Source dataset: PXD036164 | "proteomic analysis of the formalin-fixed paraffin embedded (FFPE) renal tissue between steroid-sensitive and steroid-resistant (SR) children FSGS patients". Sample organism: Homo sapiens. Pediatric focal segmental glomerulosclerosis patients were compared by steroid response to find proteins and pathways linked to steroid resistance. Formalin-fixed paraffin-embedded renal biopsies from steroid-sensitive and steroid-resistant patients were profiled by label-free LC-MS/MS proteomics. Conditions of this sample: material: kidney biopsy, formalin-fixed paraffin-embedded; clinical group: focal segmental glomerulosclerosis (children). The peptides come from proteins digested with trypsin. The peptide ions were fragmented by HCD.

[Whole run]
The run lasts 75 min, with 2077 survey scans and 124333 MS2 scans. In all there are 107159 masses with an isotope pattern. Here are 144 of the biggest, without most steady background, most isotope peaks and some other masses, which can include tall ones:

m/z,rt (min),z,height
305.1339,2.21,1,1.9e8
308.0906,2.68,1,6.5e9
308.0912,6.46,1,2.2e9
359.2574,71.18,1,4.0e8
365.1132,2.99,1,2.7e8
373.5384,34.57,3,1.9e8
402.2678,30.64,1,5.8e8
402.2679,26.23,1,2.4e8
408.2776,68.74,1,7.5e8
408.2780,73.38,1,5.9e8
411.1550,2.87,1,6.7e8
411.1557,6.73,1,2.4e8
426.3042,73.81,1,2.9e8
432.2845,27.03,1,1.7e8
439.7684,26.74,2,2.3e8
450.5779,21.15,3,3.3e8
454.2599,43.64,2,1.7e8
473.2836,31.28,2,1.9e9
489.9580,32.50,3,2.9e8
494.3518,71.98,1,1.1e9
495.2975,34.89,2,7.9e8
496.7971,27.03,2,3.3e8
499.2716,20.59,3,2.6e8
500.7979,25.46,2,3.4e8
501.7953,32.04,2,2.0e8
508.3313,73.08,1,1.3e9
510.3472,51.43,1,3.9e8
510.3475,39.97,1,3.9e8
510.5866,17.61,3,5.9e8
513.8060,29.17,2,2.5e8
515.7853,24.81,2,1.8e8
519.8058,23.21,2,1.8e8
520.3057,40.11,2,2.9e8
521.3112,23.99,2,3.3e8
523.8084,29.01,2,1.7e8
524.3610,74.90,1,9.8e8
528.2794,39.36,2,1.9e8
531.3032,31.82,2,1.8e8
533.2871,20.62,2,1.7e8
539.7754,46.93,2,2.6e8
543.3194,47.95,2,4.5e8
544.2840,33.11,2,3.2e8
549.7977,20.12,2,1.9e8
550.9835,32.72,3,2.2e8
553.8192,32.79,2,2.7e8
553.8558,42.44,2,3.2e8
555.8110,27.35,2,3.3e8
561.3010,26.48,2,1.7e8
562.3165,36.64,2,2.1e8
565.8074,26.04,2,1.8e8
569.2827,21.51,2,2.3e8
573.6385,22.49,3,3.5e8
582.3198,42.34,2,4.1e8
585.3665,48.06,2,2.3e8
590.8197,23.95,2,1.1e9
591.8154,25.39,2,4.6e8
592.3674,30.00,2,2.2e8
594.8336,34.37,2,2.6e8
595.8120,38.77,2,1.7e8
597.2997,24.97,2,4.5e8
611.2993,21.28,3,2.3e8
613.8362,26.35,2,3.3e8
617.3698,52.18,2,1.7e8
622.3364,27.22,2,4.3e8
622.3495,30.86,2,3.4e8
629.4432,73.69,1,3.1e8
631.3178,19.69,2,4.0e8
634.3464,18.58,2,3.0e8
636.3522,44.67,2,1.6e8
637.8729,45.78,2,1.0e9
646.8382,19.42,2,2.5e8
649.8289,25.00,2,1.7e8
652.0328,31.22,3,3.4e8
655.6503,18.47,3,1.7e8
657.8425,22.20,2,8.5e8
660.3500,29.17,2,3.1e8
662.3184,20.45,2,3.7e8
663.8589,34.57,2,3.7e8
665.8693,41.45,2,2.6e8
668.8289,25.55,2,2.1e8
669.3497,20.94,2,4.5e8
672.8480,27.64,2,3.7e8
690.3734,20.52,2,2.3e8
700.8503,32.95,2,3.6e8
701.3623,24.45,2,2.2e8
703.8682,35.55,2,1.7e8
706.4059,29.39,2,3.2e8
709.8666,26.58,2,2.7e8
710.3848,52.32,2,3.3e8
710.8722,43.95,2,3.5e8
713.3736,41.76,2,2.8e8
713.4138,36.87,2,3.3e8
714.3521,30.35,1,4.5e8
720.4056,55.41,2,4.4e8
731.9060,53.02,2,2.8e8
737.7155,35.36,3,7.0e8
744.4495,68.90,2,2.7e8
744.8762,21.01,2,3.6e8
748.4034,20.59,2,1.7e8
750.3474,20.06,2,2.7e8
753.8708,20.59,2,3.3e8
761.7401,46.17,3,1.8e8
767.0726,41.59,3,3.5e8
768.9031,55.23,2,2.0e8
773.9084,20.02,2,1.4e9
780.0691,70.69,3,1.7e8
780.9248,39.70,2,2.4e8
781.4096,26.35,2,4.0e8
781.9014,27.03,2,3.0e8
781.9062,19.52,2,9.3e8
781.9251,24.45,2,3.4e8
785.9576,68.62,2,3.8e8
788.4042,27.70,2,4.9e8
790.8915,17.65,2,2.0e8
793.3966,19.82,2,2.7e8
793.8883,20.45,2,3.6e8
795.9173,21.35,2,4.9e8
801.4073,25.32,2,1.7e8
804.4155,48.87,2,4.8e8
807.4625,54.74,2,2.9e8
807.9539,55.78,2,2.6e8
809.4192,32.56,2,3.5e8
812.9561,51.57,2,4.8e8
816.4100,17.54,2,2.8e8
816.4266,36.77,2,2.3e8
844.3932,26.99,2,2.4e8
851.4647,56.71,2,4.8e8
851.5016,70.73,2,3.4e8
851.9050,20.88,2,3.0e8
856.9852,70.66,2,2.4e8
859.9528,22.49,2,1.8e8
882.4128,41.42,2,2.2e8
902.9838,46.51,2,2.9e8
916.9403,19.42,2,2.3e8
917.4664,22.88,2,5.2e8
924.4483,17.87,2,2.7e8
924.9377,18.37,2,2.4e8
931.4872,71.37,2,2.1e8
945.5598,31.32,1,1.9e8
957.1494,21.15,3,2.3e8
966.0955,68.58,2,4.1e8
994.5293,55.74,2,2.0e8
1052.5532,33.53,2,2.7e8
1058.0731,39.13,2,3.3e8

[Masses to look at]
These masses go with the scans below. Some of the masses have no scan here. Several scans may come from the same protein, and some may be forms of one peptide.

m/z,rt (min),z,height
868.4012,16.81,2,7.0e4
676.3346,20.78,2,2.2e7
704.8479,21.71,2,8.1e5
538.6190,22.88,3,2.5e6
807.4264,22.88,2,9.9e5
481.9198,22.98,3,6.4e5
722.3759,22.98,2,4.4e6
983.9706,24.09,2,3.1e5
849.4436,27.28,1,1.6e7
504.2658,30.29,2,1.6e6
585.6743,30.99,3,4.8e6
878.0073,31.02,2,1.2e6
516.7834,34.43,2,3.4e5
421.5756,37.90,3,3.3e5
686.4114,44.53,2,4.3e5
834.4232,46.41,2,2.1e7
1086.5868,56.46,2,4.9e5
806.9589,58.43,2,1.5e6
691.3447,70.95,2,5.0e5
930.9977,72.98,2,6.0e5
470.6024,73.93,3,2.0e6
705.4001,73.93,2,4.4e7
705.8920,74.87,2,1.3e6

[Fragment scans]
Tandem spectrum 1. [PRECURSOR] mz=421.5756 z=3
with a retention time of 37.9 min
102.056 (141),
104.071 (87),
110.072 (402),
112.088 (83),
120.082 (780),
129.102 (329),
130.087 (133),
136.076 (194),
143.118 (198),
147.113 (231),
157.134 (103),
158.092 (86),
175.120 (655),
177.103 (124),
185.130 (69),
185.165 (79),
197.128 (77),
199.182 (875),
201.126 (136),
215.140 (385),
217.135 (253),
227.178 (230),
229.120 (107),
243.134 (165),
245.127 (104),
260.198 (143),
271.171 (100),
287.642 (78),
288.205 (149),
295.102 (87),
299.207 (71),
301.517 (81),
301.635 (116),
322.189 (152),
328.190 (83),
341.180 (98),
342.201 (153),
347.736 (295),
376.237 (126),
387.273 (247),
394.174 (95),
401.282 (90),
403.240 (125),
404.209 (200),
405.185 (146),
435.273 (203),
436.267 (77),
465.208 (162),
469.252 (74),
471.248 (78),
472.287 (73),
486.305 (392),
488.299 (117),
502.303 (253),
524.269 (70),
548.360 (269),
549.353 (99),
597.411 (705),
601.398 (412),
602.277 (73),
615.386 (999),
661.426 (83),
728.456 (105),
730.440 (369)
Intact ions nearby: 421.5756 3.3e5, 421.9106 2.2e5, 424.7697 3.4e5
Putative IDs: {"[+27.9949]-EHVAHLLFLR": "60%"}
From: Alpha-1-acid glycoprotein 2 (ORM2, P19652), if the peptide is right
Identified fragments: y1 at 175.120; y2 at 288.205; y3 at 435.273; y4 at 548.360; b2 at 295.102; b3 at 394.174; b4 at 465.208; b5 at 602.277; b5²⁺ at 301.635; y1-NH3 at 158.092; int AHL at 322.189; E immonium at 102.056; H immonium at 110.072; R-NH3 immonium at 112.088; F immonium at 120.082

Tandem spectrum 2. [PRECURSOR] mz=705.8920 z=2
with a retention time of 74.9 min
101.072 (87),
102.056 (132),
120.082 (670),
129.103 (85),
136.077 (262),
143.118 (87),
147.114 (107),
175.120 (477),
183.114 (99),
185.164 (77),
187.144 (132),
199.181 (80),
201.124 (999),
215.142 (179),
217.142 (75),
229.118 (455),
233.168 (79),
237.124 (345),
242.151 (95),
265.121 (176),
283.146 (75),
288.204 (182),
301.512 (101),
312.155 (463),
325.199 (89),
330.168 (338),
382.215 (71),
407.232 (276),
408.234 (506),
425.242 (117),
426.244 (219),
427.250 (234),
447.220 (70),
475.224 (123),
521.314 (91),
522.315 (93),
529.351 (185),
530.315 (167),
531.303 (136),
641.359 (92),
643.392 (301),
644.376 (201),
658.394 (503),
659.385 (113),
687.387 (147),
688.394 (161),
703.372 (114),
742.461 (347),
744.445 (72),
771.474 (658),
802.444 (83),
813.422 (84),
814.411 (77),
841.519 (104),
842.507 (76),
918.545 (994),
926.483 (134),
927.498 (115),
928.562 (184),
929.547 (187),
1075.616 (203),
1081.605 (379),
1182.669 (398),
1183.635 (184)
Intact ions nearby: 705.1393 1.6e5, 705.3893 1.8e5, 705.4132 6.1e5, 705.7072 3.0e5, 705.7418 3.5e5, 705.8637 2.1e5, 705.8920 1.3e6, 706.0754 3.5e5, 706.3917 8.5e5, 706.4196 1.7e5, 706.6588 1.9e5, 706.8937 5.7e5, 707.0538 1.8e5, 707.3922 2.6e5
Putative IDs: {"DITYFIQ[+0.9840]QLLR": "95%"}
From: Actin-related protein 3 (ACTR3, P61158) (or a close relative)
Identified fragments: y1 at 175.120; y2 at 288.204; y4 at 529.351; y5 at 658.394; y6 at 771.474; y7 at 918.545; y8 at 1081.605; y9 at 1182.669; b2 at 229.118; b3 at 330.168; y5-NH3 at 641.359; b3-H2O at 312.155; b4-H2O at 475.224; a2 at 201.124; int IT-CO at 187.144; int IT at 215.142; int TY-CO at 237.124; int QL at 242.151; int TY at 265.121; Q immonium at 101.072; F immonium at 120.082; Y immonium at 136.077

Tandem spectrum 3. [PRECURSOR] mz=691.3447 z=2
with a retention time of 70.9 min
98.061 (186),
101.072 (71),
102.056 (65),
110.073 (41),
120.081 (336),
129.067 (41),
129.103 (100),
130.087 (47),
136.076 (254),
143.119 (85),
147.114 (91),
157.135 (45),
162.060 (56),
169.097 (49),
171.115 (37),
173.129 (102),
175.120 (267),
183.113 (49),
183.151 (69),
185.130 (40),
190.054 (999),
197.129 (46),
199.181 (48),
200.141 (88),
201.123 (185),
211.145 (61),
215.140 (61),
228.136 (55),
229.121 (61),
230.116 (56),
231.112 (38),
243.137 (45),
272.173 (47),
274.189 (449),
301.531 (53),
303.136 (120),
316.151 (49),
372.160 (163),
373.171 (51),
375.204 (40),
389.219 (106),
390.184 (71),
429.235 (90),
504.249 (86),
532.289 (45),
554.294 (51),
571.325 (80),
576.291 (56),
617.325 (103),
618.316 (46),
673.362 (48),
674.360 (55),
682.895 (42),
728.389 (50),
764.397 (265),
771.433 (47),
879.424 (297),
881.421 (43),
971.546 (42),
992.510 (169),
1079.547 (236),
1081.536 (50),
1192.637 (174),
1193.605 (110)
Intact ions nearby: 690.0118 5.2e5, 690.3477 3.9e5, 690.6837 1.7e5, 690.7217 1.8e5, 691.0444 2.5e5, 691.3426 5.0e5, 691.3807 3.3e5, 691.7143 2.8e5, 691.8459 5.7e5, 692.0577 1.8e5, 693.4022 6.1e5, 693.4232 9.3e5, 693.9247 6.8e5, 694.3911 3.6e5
Putative IDs: {"[+42.0106]-M[+15.9949]LSLDFLDDVR": "99%"}
From: Signal peptidase complex catalytic subunit SEC11A (SEC11A, P67812)
Identified fragments: y1 at 175.120; y2 at 274.189; y3 at 389.219; y4 at 504.249; y5 at 617.325; y6 at 764.397; y7 at 879.424; y8 at 992.510; y9 at 1079.547; y10 at 1192.637; b1 at 190.054; b2 at 303.136; b3-H2O at 372.160; a1 at 162.060; int LS-CO at 173.129; int LS-H2O at 183.113; int LS at 201.123; int LD at 229.121; int SLD at 316.151; int LSLD at 429.235; F immonium at 120.081

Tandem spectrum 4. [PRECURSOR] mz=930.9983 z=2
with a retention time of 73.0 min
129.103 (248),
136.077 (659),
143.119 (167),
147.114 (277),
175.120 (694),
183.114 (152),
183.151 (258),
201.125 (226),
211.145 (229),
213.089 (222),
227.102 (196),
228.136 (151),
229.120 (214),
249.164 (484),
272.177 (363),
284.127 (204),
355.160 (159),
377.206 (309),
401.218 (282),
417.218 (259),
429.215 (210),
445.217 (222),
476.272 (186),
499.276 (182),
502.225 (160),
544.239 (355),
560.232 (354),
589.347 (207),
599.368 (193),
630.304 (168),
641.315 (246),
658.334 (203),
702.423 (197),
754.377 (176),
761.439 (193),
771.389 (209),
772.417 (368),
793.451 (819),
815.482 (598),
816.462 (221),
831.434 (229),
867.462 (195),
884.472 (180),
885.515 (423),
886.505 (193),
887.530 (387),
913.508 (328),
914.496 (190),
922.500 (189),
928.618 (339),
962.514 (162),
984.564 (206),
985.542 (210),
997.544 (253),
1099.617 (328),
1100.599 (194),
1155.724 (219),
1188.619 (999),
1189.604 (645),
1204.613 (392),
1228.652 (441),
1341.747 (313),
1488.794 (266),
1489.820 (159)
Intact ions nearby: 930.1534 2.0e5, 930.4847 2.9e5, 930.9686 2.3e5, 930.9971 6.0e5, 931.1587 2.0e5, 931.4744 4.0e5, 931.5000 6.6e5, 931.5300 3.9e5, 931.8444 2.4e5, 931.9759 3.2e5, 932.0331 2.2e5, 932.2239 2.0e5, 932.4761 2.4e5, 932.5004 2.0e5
Putative IDs: {"GDVTFLEDVLNEIQLR": "99%"}
From: Probable arginine--tRNA ligase, mitochondrial (RARS2, Q5T160)
Identified fragments: y1 at 175.120; y6 at 772.417; y7 at 885.515; y8 at 984.564; y9 at 1099.617; y10 at 1228.652; y11 at 1341.747; y12 at 1488.794; b4-H2O at 355.160; b5-H2O at 502.225

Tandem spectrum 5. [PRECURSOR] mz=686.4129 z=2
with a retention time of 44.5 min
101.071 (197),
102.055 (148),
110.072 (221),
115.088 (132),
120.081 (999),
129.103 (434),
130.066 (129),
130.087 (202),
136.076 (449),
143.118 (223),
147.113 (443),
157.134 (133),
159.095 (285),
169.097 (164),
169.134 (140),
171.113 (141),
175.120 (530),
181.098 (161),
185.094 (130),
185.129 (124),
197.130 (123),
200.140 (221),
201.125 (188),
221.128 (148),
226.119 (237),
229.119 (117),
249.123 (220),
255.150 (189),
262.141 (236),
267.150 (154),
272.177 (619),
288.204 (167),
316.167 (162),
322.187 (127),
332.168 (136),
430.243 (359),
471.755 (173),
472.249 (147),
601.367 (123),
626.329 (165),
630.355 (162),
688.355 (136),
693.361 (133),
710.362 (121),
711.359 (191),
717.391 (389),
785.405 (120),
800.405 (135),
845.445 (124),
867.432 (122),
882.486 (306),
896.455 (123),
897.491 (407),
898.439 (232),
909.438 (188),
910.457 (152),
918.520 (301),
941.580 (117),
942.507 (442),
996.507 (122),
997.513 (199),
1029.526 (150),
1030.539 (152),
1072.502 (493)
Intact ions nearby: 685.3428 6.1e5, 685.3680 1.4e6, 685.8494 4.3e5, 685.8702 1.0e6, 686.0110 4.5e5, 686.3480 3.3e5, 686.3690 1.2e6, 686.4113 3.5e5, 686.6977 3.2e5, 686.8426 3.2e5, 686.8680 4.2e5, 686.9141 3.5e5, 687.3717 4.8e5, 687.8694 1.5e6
Putative IDs: {"LAM[+15.9949]VQLVLNNLK": "90%"}
From: DmX-like protein 1 (DMXL1, Q9Y485)
Identified fragments: y1 at 147.113; y5 at 601.367; y8 at 941.580; b2 at 185.129; b3 at 332.168; y1-H2O at 129.103; y1-NH3 at 130.087; a2 at 157.134; Q immonium at 101.071
Further peaks fit a co-eluting peptide: GGTPAFLPSSLSPQSSLPASR (3+, m/z 686.37): y1 at 175.120; y4 at 430.243; y6 at 630.355; y7 at 717.391; y8 at 845.445; y9 at 942.507

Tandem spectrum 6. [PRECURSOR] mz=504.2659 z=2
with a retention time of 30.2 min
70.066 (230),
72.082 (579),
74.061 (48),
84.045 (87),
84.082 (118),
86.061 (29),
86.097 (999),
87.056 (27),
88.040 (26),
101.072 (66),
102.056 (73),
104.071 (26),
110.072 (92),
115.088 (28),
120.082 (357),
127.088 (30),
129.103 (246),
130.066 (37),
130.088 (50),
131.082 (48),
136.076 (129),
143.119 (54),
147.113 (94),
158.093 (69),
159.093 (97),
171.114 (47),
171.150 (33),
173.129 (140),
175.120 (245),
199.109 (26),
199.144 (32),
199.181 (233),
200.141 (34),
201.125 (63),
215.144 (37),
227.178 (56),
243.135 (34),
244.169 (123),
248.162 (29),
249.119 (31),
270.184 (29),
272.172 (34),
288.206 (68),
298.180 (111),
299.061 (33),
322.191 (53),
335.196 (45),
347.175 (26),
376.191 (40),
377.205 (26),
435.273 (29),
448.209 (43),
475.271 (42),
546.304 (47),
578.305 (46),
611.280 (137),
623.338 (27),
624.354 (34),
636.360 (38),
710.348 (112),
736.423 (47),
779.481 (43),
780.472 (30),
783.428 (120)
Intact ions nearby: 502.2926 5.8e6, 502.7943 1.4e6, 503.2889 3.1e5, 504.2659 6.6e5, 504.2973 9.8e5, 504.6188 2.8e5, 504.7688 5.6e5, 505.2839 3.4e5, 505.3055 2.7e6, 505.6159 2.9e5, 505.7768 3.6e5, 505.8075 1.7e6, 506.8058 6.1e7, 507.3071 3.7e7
Putative IDs: {"[+27.9949]-GIVVYTGDR": "80%"}
From: Sodium/potassium-transporting ATPase subunit alpha-1 (ATP1A1, P05023), if the peptide is right
Identified fragments: y1 at 175.120; y4 at 448.209; y5 at 611.280; y6 at 710.348; b2 at 199.109; b3 at 298.180; y1-NH3 at 158.093; a2 at 171.114; a3 at 270.184; int VV-CO at 171.150; int VV at 199.144; V immonium at 72.082; T immonium at 74.061; L/I immonium at 86.097; D immonium at 88.040; Y immonium at 136.076

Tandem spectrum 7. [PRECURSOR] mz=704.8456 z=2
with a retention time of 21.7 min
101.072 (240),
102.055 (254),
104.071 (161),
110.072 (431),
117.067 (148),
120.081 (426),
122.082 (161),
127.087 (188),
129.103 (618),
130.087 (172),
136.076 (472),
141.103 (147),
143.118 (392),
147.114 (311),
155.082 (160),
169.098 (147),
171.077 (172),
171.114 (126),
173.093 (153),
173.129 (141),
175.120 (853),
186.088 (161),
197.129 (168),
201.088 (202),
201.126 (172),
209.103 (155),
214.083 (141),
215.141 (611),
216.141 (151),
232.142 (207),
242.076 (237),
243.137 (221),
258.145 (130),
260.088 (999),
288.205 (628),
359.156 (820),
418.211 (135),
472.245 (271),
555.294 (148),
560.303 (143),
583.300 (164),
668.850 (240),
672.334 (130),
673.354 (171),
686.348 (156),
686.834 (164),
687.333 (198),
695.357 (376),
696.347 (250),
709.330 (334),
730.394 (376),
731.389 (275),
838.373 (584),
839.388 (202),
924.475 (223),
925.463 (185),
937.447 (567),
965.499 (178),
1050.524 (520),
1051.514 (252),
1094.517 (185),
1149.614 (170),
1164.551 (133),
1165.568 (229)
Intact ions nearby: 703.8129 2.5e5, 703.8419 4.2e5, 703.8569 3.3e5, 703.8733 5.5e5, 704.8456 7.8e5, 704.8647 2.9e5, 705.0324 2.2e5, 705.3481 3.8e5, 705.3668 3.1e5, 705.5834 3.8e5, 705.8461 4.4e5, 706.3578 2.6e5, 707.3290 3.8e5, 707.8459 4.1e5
Putative IDs: {"[+57.0215]-SDVLVEYQGEGR": "65%", "SD[+57.0215]VLVEYQGEGR": "10%"}
From: N-acetylglucosamine-6-sulfatase (GNS, P15586), if the peptide is right
Identified fragments, taking the likeliest candidate: y1 at 175.120; y2 at 232.142; y4 at 418.211; y6 at 709.330; y7 at 838.373; y8 at 937.447; y9 at 1050.524; y10 at 1149.614; b2 at 260.088; b3 at 359.156; b4 at 472.245; b2-H2O at 242.076; a1 at 117.067; Q immonium at 101.072; E immonium at 102.055; Y immonium at 136.076

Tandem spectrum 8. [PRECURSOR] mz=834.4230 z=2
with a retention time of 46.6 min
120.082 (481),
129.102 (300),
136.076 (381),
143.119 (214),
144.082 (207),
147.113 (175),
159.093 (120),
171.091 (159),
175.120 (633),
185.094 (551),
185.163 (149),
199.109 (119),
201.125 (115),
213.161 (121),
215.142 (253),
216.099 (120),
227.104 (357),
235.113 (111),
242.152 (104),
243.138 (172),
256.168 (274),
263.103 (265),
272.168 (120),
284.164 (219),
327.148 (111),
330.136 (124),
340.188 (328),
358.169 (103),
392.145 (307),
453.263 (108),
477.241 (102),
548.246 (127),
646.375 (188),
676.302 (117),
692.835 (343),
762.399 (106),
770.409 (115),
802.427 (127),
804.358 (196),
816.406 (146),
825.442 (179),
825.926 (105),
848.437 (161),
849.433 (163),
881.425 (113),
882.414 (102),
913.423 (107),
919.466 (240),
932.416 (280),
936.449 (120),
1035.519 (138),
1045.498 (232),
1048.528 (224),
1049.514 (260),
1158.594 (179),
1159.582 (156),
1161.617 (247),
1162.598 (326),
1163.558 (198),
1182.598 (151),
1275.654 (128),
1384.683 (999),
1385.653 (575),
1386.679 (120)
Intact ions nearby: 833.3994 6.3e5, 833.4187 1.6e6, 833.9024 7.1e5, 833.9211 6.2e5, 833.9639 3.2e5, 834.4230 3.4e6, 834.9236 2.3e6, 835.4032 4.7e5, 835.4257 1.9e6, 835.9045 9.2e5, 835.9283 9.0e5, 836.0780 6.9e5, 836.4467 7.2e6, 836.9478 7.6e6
Putative IDs: {"[+42.0106]-AAVPELLQQQEEDR": "99%"}
From: Sorting nexin-5 (SNX5, Q9Y5X3)
Identified fragments: y1 at 175.120; y5 at 676.302; y6 at 804.358; y7 at 932.416; y8 at 1045.498; y9 at 1158.594; y11 at 1384.683; y11²⁺ at 692.835; b2 at 185.094; b3 at 284.164; a3 at 256.168; int PEL at 340.188

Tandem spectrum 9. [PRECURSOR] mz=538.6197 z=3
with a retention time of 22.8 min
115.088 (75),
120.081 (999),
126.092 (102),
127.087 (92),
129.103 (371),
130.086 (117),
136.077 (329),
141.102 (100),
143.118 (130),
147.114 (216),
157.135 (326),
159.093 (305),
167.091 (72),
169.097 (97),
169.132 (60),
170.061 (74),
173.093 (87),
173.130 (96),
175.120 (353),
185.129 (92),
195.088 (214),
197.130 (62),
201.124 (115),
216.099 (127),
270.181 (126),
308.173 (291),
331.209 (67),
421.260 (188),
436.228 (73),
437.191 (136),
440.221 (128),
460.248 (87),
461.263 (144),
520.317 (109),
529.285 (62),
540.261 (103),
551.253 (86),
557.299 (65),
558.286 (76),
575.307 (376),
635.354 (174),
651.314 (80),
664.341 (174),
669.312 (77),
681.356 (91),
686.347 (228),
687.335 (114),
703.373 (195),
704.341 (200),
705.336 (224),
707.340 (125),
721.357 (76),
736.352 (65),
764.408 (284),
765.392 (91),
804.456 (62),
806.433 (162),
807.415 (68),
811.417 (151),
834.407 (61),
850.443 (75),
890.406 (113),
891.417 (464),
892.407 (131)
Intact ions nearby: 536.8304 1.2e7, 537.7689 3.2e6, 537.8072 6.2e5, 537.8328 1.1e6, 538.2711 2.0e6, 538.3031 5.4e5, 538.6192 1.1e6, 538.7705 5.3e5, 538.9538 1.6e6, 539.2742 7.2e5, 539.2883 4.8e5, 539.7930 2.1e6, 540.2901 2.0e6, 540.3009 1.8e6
Putative IDs: {"GHIIVDEFQNTNVK": "99%"}
From: Glutathione reductase, mitochondrial (GSR, P00390)
Identified fragments: y1 at 147.114; y4 at 461.263; y5 at 575.307; y6 at 703.373; y7 at 850.443; y11³⁺ at 436.228; b2 at 195.088; b3 at 308.173; b4 at 421.260; b5 at 520.317; b6 at 635.354; b7 at 764.408; y1-H2O at 129.103; y1-NH3 at 130.086; y5-H2O at 557.299; y5-NH3 at 558.286; y6-NH3 at 686.347; a2 at 167.091; F immonium at 120.081

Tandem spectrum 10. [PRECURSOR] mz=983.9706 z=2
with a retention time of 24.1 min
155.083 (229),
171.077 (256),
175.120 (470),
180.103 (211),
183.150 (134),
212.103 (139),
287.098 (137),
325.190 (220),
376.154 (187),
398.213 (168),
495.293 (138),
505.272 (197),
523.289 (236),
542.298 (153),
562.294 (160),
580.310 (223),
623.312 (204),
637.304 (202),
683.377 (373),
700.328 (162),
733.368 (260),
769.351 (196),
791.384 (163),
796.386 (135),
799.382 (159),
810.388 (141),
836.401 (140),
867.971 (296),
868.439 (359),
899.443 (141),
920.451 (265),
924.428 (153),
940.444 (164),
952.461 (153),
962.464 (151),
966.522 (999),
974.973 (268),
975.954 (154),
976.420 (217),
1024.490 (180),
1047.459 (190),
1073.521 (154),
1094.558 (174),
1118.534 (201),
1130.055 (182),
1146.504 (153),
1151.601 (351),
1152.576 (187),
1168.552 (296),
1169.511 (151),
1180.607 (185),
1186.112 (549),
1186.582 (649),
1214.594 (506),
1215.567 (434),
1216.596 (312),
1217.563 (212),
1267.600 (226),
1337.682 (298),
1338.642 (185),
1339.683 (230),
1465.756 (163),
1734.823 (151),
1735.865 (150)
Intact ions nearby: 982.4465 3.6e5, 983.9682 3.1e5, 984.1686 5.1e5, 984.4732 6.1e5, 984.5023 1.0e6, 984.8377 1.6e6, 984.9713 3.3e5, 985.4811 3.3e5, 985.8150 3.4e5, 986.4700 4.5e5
Putative IDs: unknown

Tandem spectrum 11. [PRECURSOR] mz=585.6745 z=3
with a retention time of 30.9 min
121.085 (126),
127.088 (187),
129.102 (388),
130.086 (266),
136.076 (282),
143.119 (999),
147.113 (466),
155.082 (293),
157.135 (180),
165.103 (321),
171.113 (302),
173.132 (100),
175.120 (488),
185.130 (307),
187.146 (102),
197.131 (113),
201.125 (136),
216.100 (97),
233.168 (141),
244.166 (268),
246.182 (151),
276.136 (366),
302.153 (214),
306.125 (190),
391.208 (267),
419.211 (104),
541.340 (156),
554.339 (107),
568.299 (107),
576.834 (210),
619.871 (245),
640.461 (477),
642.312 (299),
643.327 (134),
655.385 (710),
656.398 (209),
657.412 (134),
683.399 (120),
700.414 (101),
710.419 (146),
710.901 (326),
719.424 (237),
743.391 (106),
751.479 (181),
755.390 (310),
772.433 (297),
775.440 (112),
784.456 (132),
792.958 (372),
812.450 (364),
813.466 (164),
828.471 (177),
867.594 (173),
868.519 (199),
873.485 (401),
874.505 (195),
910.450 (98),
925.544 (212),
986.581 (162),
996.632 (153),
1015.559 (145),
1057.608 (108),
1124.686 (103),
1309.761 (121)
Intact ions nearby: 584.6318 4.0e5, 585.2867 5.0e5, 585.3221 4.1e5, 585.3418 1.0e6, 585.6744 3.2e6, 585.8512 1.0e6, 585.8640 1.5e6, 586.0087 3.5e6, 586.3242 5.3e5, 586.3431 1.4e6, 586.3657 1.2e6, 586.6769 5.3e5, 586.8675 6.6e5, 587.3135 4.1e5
Putative IDs: {"AVFQANQENLPILK[+14.0157]R": "85%"}
From: Sodium/potassium-transporting ATPase subunit alpha-1 (ATP1A1, P05023)
Identified fragments: y1 at 175.120; y5 at 640.461; y7 at 867.594; y8 at 996.632; y9 at 1124.686; y10²⁺ at 619.871; y11 at 1309.761; y11²⁺ at 655.385; y12²⁺ at 719.424; y13²⁺ at 792.958; b2 at 171.113; y9-NH3²⁺ at 554.339; y12-H2O²⁺ at 710.419; y12-NH3²⁺ at 710.901; y13-NH3²⁺ at 784.456; a2 at 143.119

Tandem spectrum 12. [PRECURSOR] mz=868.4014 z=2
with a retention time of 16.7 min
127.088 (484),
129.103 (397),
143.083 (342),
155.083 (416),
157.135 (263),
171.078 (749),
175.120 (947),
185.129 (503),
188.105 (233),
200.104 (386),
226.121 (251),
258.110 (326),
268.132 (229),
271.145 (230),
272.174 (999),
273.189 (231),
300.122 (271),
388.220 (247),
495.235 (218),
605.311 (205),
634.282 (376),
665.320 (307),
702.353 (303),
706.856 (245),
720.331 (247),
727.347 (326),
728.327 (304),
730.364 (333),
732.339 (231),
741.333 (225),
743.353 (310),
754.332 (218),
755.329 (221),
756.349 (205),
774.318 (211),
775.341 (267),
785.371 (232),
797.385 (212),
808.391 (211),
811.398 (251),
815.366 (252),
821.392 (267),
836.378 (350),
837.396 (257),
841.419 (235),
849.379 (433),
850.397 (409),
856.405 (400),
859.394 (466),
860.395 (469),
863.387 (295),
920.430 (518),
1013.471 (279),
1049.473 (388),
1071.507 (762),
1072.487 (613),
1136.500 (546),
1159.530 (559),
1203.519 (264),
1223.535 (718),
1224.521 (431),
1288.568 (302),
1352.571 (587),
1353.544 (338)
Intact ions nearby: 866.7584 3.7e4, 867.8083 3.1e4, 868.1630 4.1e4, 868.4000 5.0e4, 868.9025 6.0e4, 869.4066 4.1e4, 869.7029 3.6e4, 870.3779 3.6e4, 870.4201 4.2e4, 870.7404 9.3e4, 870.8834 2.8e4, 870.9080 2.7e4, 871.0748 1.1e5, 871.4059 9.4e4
Putative IDs: {"LAAQESSEAEDM[+15.9949]SVPR": "99%"}
From: WASH complex subunit 2C (WASHC2C, Q9Y4E1)
Identified fragments: y1 at 175.120; y2 at 272.174; y5 at 605.311; y6 at 720.331; y7 at 849.379; y8 at 920.430; y9 at 1049.473; y10 at 1136.500; y11 at 1223.535; y12 at 1352.571; b2 at 185.129; y11-CH4SO at 1159.530; y12-CH4SO at 1288.568; a2 at 157.135; precursor-H2O²⁺ at 859.394; int AAQ at 271.145

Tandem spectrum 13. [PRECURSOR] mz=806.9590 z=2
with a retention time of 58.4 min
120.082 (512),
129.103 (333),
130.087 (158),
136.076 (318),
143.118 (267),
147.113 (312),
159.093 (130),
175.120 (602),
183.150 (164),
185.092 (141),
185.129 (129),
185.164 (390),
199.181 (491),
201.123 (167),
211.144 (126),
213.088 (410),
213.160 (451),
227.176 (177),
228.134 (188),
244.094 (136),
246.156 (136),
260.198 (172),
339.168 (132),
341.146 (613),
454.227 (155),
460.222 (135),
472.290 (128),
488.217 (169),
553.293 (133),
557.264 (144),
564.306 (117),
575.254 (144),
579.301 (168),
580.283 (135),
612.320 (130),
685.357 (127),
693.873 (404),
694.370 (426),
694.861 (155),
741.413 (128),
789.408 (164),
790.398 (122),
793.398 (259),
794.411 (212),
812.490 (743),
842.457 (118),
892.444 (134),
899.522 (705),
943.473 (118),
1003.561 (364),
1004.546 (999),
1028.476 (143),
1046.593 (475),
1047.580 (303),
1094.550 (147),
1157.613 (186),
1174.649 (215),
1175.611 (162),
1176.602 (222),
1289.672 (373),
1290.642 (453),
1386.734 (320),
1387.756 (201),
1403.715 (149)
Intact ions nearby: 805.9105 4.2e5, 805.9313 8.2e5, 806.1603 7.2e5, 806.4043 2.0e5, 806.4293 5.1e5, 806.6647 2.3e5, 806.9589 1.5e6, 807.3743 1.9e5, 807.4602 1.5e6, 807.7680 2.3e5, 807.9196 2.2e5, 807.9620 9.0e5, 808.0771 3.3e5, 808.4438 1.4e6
Putative IDs: {"ILPDQFSPLNEVLK": "99%"}
From: DmX-like protein 1 (DMXL1, Q9Y485)
Identified fragments: y1 at 147.113; y2 at 260.198; y7 at 812.490; y8 at 899.522; y9 at 1046.593; y10 at 1174.649; y11 at 1289.672; y12 at 1386.734; y12²⁺ at 693.873; b2 at 227.176; y1-H2O at 129.103; y1-NH3 at 130.087; y12-NH3²⁺ at 685.357; y13-H2O²⁺ at 741.413; a2 at 199.181; int PDQ at 341.146; int QFSP at 460.222; int PDQF at 488.217; F immonium at 120.082; y12²⁺+i at 694.370

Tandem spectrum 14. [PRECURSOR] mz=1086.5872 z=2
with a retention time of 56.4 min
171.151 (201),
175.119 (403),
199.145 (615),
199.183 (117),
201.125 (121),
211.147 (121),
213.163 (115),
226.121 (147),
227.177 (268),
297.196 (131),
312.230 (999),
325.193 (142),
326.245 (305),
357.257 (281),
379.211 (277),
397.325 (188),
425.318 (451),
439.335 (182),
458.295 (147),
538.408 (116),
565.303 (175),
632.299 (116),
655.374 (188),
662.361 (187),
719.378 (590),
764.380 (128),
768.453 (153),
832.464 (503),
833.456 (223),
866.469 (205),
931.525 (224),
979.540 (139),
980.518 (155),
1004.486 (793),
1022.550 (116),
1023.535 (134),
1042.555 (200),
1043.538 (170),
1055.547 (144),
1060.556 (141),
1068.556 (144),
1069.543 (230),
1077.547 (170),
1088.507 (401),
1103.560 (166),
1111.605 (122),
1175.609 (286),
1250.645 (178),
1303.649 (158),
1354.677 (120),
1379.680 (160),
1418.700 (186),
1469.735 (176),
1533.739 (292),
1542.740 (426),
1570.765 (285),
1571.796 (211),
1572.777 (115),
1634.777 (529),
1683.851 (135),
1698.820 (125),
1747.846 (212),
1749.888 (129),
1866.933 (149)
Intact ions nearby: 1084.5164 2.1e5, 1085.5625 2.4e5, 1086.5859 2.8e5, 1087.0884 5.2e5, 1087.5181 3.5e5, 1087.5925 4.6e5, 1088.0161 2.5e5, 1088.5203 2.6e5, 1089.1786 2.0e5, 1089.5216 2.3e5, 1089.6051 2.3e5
Putative IDs: {"VVLLLTDDQDEVLGGM[+15.9949]TPLK": "99%"}
From: N-acetylglucosamine-6-sulfatase (GNS, P15586)
Identified fragments: y3 at 357.257; y4 at 458.295; y6 at 662.361; y7 at 719.378; y8 at 832.464; y9 at 931.525; y10 at 1060.556; y11 at 1175.609; y12 at 1303.649; y13 at 1418.700; y14 at 1533.739; y15 at 1634.777; y16 at 1747.846; b2 at 199.145; b3 at 312.230; b4 at 425.318; b5 at 538.408; y10-H2O at 1042.555; y10-NH3 at 1043.538; y11-CH4SO at 1111.605; y15-CH4SO at 1570.765; y16-CH4SO at 1683.851; b9-H2O at 979.540; b9-NH3 at 980.518; a2 at 171.151; int LL-CO at 199.183; int PL at 211.147; int VL at 213.163; int LL at 227.177; int VLL at 326.245

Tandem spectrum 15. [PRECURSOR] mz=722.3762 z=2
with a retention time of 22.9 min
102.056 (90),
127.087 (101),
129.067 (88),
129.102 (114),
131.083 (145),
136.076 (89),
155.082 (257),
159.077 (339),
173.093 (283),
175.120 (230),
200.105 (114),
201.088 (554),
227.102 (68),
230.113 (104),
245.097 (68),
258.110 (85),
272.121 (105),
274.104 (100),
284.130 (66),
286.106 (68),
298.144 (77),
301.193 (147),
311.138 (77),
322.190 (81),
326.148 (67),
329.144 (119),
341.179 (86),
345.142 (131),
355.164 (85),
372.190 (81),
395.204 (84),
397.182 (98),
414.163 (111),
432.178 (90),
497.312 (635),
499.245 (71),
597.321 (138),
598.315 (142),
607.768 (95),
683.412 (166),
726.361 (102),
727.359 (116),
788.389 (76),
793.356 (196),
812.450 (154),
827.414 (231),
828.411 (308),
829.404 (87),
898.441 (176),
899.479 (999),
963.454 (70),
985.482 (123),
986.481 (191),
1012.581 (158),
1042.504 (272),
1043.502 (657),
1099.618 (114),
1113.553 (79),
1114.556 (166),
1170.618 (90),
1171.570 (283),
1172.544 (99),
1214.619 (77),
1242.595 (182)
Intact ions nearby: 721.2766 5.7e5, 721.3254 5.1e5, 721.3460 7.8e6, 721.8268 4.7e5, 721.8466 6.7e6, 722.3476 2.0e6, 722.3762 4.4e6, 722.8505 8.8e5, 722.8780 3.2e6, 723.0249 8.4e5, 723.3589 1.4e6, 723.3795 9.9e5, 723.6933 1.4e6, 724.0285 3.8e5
Putative IDs: {"SAADSISESVPVGPK": "99%"}
From: Ubiquitin carboxyl-terminal hydrolase 5 (USP5, P45974)
Identified fragments: y5 at 497.312; y7 at 683.412; y8 at 812.450; y9 at 899.479; y10 at 1012.581; y11 at 1099.618; y12 at 1214.619; b2 at 159.077; b3 at 230.113; b4 at 345.142; b5 at 432.178; y1-H2O at 129.102; b5-H2O at 414.163; a2 at 131.083; int AAD at 258.110; int ADS at 274.104; E immonium at 102.056

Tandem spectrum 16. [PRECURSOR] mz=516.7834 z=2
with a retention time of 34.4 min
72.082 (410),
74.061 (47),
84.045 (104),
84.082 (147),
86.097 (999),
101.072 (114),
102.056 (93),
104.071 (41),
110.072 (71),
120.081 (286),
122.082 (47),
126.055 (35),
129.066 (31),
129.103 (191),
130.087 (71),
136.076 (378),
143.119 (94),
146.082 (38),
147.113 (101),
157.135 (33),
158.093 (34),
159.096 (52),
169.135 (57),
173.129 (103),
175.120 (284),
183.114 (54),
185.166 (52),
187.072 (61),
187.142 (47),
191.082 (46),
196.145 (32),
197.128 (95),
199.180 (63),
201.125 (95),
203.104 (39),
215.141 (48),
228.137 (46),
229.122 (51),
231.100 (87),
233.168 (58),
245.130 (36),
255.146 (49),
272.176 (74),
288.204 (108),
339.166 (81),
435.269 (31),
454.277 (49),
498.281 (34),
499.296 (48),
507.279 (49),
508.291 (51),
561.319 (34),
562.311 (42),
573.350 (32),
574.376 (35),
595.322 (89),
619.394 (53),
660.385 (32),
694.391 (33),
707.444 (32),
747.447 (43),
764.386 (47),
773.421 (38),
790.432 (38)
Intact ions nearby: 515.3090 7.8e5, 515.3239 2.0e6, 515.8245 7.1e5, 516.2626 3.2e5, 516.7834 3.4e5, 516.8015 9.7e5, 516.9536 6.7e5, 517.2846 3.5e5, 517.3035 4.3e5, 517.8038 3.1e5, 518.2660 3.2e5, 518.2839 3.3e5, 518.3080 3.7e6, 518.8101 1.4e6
Putative IDs: {"[-17.0265]-QVQVSFVSR": "98%"}
From: DmX-like protein 1 (DMXL1, Q9Y485)
Identified fragments: y1 at 175.120; y4 at 508.291; y5 at 595.322; y6 at 694.391; b3 at 339.166; y1-NH3 at 158.093; a1 at 84.045; a2 at 183.114; V immonium at 72.082; Q immonium at 101.072; F immonium at 120.081

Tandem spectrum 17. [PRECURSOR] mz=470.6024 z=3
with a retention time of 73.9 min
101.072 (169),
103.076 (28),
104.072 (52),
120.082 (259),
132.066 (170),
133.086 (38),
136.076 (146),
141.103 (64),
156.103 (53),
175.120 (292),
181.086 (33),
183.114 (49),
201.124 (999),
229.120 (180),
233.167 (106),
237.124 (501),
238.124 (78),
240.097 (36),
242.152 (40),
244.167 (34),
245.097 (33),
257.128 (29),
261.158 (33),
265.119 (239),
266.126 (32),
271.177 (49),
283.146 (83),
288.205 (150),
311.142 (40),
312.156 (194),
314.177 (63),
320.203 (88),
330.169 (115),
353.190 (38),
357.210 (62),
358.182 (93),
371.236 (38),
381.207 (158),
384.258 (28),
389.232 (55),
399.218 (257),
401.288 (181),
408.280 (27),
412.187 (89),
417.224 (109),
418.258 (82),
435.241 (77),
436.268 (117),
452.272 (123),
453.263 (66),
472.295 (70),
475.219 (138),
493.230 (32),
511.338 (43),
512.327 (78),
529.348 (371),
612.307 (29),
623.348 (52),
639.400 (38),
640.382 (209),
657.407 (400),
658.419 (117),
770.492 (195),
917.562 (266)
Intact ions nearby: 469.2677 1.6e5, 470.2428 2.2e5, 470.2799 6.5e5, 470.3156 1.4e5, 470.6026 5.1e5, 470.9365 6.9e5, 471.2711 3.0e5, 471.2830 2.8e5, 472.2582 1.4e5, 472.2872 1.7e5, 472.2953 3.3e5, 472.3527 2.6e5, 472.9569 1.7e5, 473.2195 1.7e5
Against scan 2, the neutral mass is about 0.98 Da lighter. Recurring here: that scan's b2, b3, y1, y2 and y4. Moved by the same mass: scan 2's y5 to 657.407, y6 to 770.492, y7 to 917.562.
Putative IDs: {"DITYFIQQLLR": "99%"}
From: Actin-related protein 3 (ACTR3, P61158) (or a close relative)
Identified fragments: y1 at 175.120; y2 at 288.205; y3 at 401.288; y4 at 529.348; y5 at 657.407; y6 at 770.492; y7 at 917.562; b2 at 229.120; b3 at 330.169; b4 at 493.230; y2-NH3 at 271.177; y3-NH3 at 384.258; y4-H2O at 511.338; y4-NH3 at 512.327; y5-NH3 at 640.382; b3-H2O at 312.156; b4-H2O at 475.219; a2 at 201.124; int TY-CO at 237.124; int IQ at 242.152; int QQ at 257.128; int TY at 265.119; int YF-CO at 283.146; int YF at 311.142; int TYF at 412.187; Q immonium at 101.072; F immonium at 120.082; Y immonium at 136.076

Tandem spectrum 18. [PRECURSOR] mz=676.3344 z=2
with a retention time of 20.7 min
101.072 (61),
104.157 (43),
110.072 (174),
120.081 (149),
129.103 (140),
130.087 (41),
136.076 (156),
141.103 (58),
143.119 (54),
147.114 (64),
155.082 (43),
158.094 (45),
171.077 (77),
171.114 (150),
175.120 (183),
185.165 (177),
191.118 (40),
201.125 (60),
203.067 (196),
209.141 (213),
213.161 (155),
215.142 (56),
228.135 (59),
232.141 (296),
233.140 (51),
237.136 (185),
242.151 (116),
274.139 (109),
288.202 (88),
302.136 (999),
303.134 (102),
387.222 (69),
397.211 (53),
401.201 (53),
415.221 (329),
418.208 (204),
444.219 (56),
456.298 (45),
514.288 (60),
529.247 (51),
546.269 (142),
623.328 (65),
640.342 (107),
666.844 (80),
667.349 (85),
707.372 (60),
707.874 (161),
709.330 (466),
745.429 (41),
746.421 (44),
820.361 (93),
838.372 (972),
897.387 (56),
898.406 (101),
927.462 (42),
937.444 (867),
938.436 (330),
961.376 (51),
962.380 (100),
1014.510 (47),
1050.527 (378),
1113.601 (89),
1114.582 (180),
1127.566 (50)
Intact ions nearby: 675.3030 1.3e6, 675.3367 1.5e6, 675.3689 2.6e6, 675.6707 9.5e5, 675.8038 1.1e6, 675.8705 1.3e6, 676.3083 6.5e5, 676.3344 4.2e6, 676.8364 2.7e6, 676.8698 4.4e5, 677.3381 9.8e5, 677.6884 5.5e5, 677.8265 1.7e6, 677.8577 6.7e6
Putative IDs: {"SDVLVEYQGEGR": "99%"}
From: N-acetylglucosamine-6-sulfatase (GNS, P15586)
Identified fragments: y1 at 175.120; y2 at 232.141; y4 at 418.208; y5 at 546.269; y6 at 709.330; y7 at 838.372; y8 at 937.444; y9 at 1050.527; b2 at 203.067; b3 at 302.136; b4 at 415.221; b5 at 514.288; y1-NH3 at 158.094; y7-H2O at 820.361; b4-H2O at 397.211; a3 at 274.139; int VL-CO at 185.165; int VL at 213.161; Q immonium at 101.072; Y immonium at 136.076

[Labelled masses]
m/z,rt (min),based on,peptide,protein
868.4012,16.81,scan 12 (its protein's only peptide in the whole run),LAAQESSEAEDM[+15.9949]SVPR,WASHC2C (rests on one peptide)
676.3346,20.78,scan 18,SDVLVEYQGEGR,GNS
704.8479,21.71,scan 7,[+57.0215]-SDVLVEYQGEGR (uncertain),"GNS, if the peptide is right"
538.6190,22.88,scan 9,GHIIVDEFQNTNVK,GSR
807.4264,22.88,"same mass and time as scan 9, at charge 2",GHIIVDEFQNTNVK,GSR
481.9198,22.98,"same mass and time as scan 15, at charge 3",SAADSISESVPVGPK,USP5
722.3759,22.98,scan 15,SAADSISESVPVGPK,USP5
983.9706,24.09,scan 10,unlabelled,-
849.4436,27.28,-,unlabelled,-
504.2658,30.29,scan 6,[+27.9949]-GIVVYTGDR (uncertain),"ATP1A1, if the peptide is right"
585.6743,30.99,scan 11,AVFQANQENLPILK[+14.0157]R,ATP1A1
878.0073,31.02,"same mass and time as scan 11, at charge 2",AVFQANQENLPILK[+14.0157]R,ATP1A1
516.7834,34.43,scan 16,[-17.0265]-QVQVSFVSR,DMXL1
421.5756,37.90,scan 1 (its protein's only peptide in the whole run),[+27.9949]-EHVAHLLFLR (uncertain),"ORM2, if the peptide is right (rests on one peptide)"
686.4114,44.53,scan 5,LAM[+15.9949]VQLVLNNLK,DMXL1
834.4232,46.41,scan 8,[+42.0106]-AAVPELLQQQEEDR,SNX5
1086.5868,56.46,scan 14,VVLLLTDDQDEVLGGM[+15.9949]TPLK,GNS
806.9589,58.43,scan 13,ILPDQFSPLNEVLK,DMXL1
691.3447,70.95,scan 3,[+42.0106]-M[+15.9949]LSLDFLDDVR,SEC11A
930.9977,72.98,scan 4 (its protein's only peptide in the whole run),GDVTFLEDVLNEIQLR,RARS2 (rests on one peptide)
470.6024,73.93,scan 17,DITYFIQQLLR,ACTR3 (or a close relative)
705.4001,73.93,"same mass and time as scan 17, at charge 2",DITYFIQQLLR,ACTR3 (or a close relative)
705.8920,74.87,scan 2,DITYFIQ[+0.9840]QLLR,ACTR3 (or a close relative)

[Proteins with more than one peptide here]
- Scans 5, 13 and 16: 3 peptides of DmX-like protein 1 (DMXL1, Q9Y485). These scans cover residues 521-529, 2492-2503 and 3007-3020 of its 3027 residues.
- Scans 14 and 18: 2 peptides of N-acetylglucosamine-6-sulfatase (GNS, P15586). These scans cover residues 49-68 and 410-421 of its 552 residues. Scan 7 may belong here too.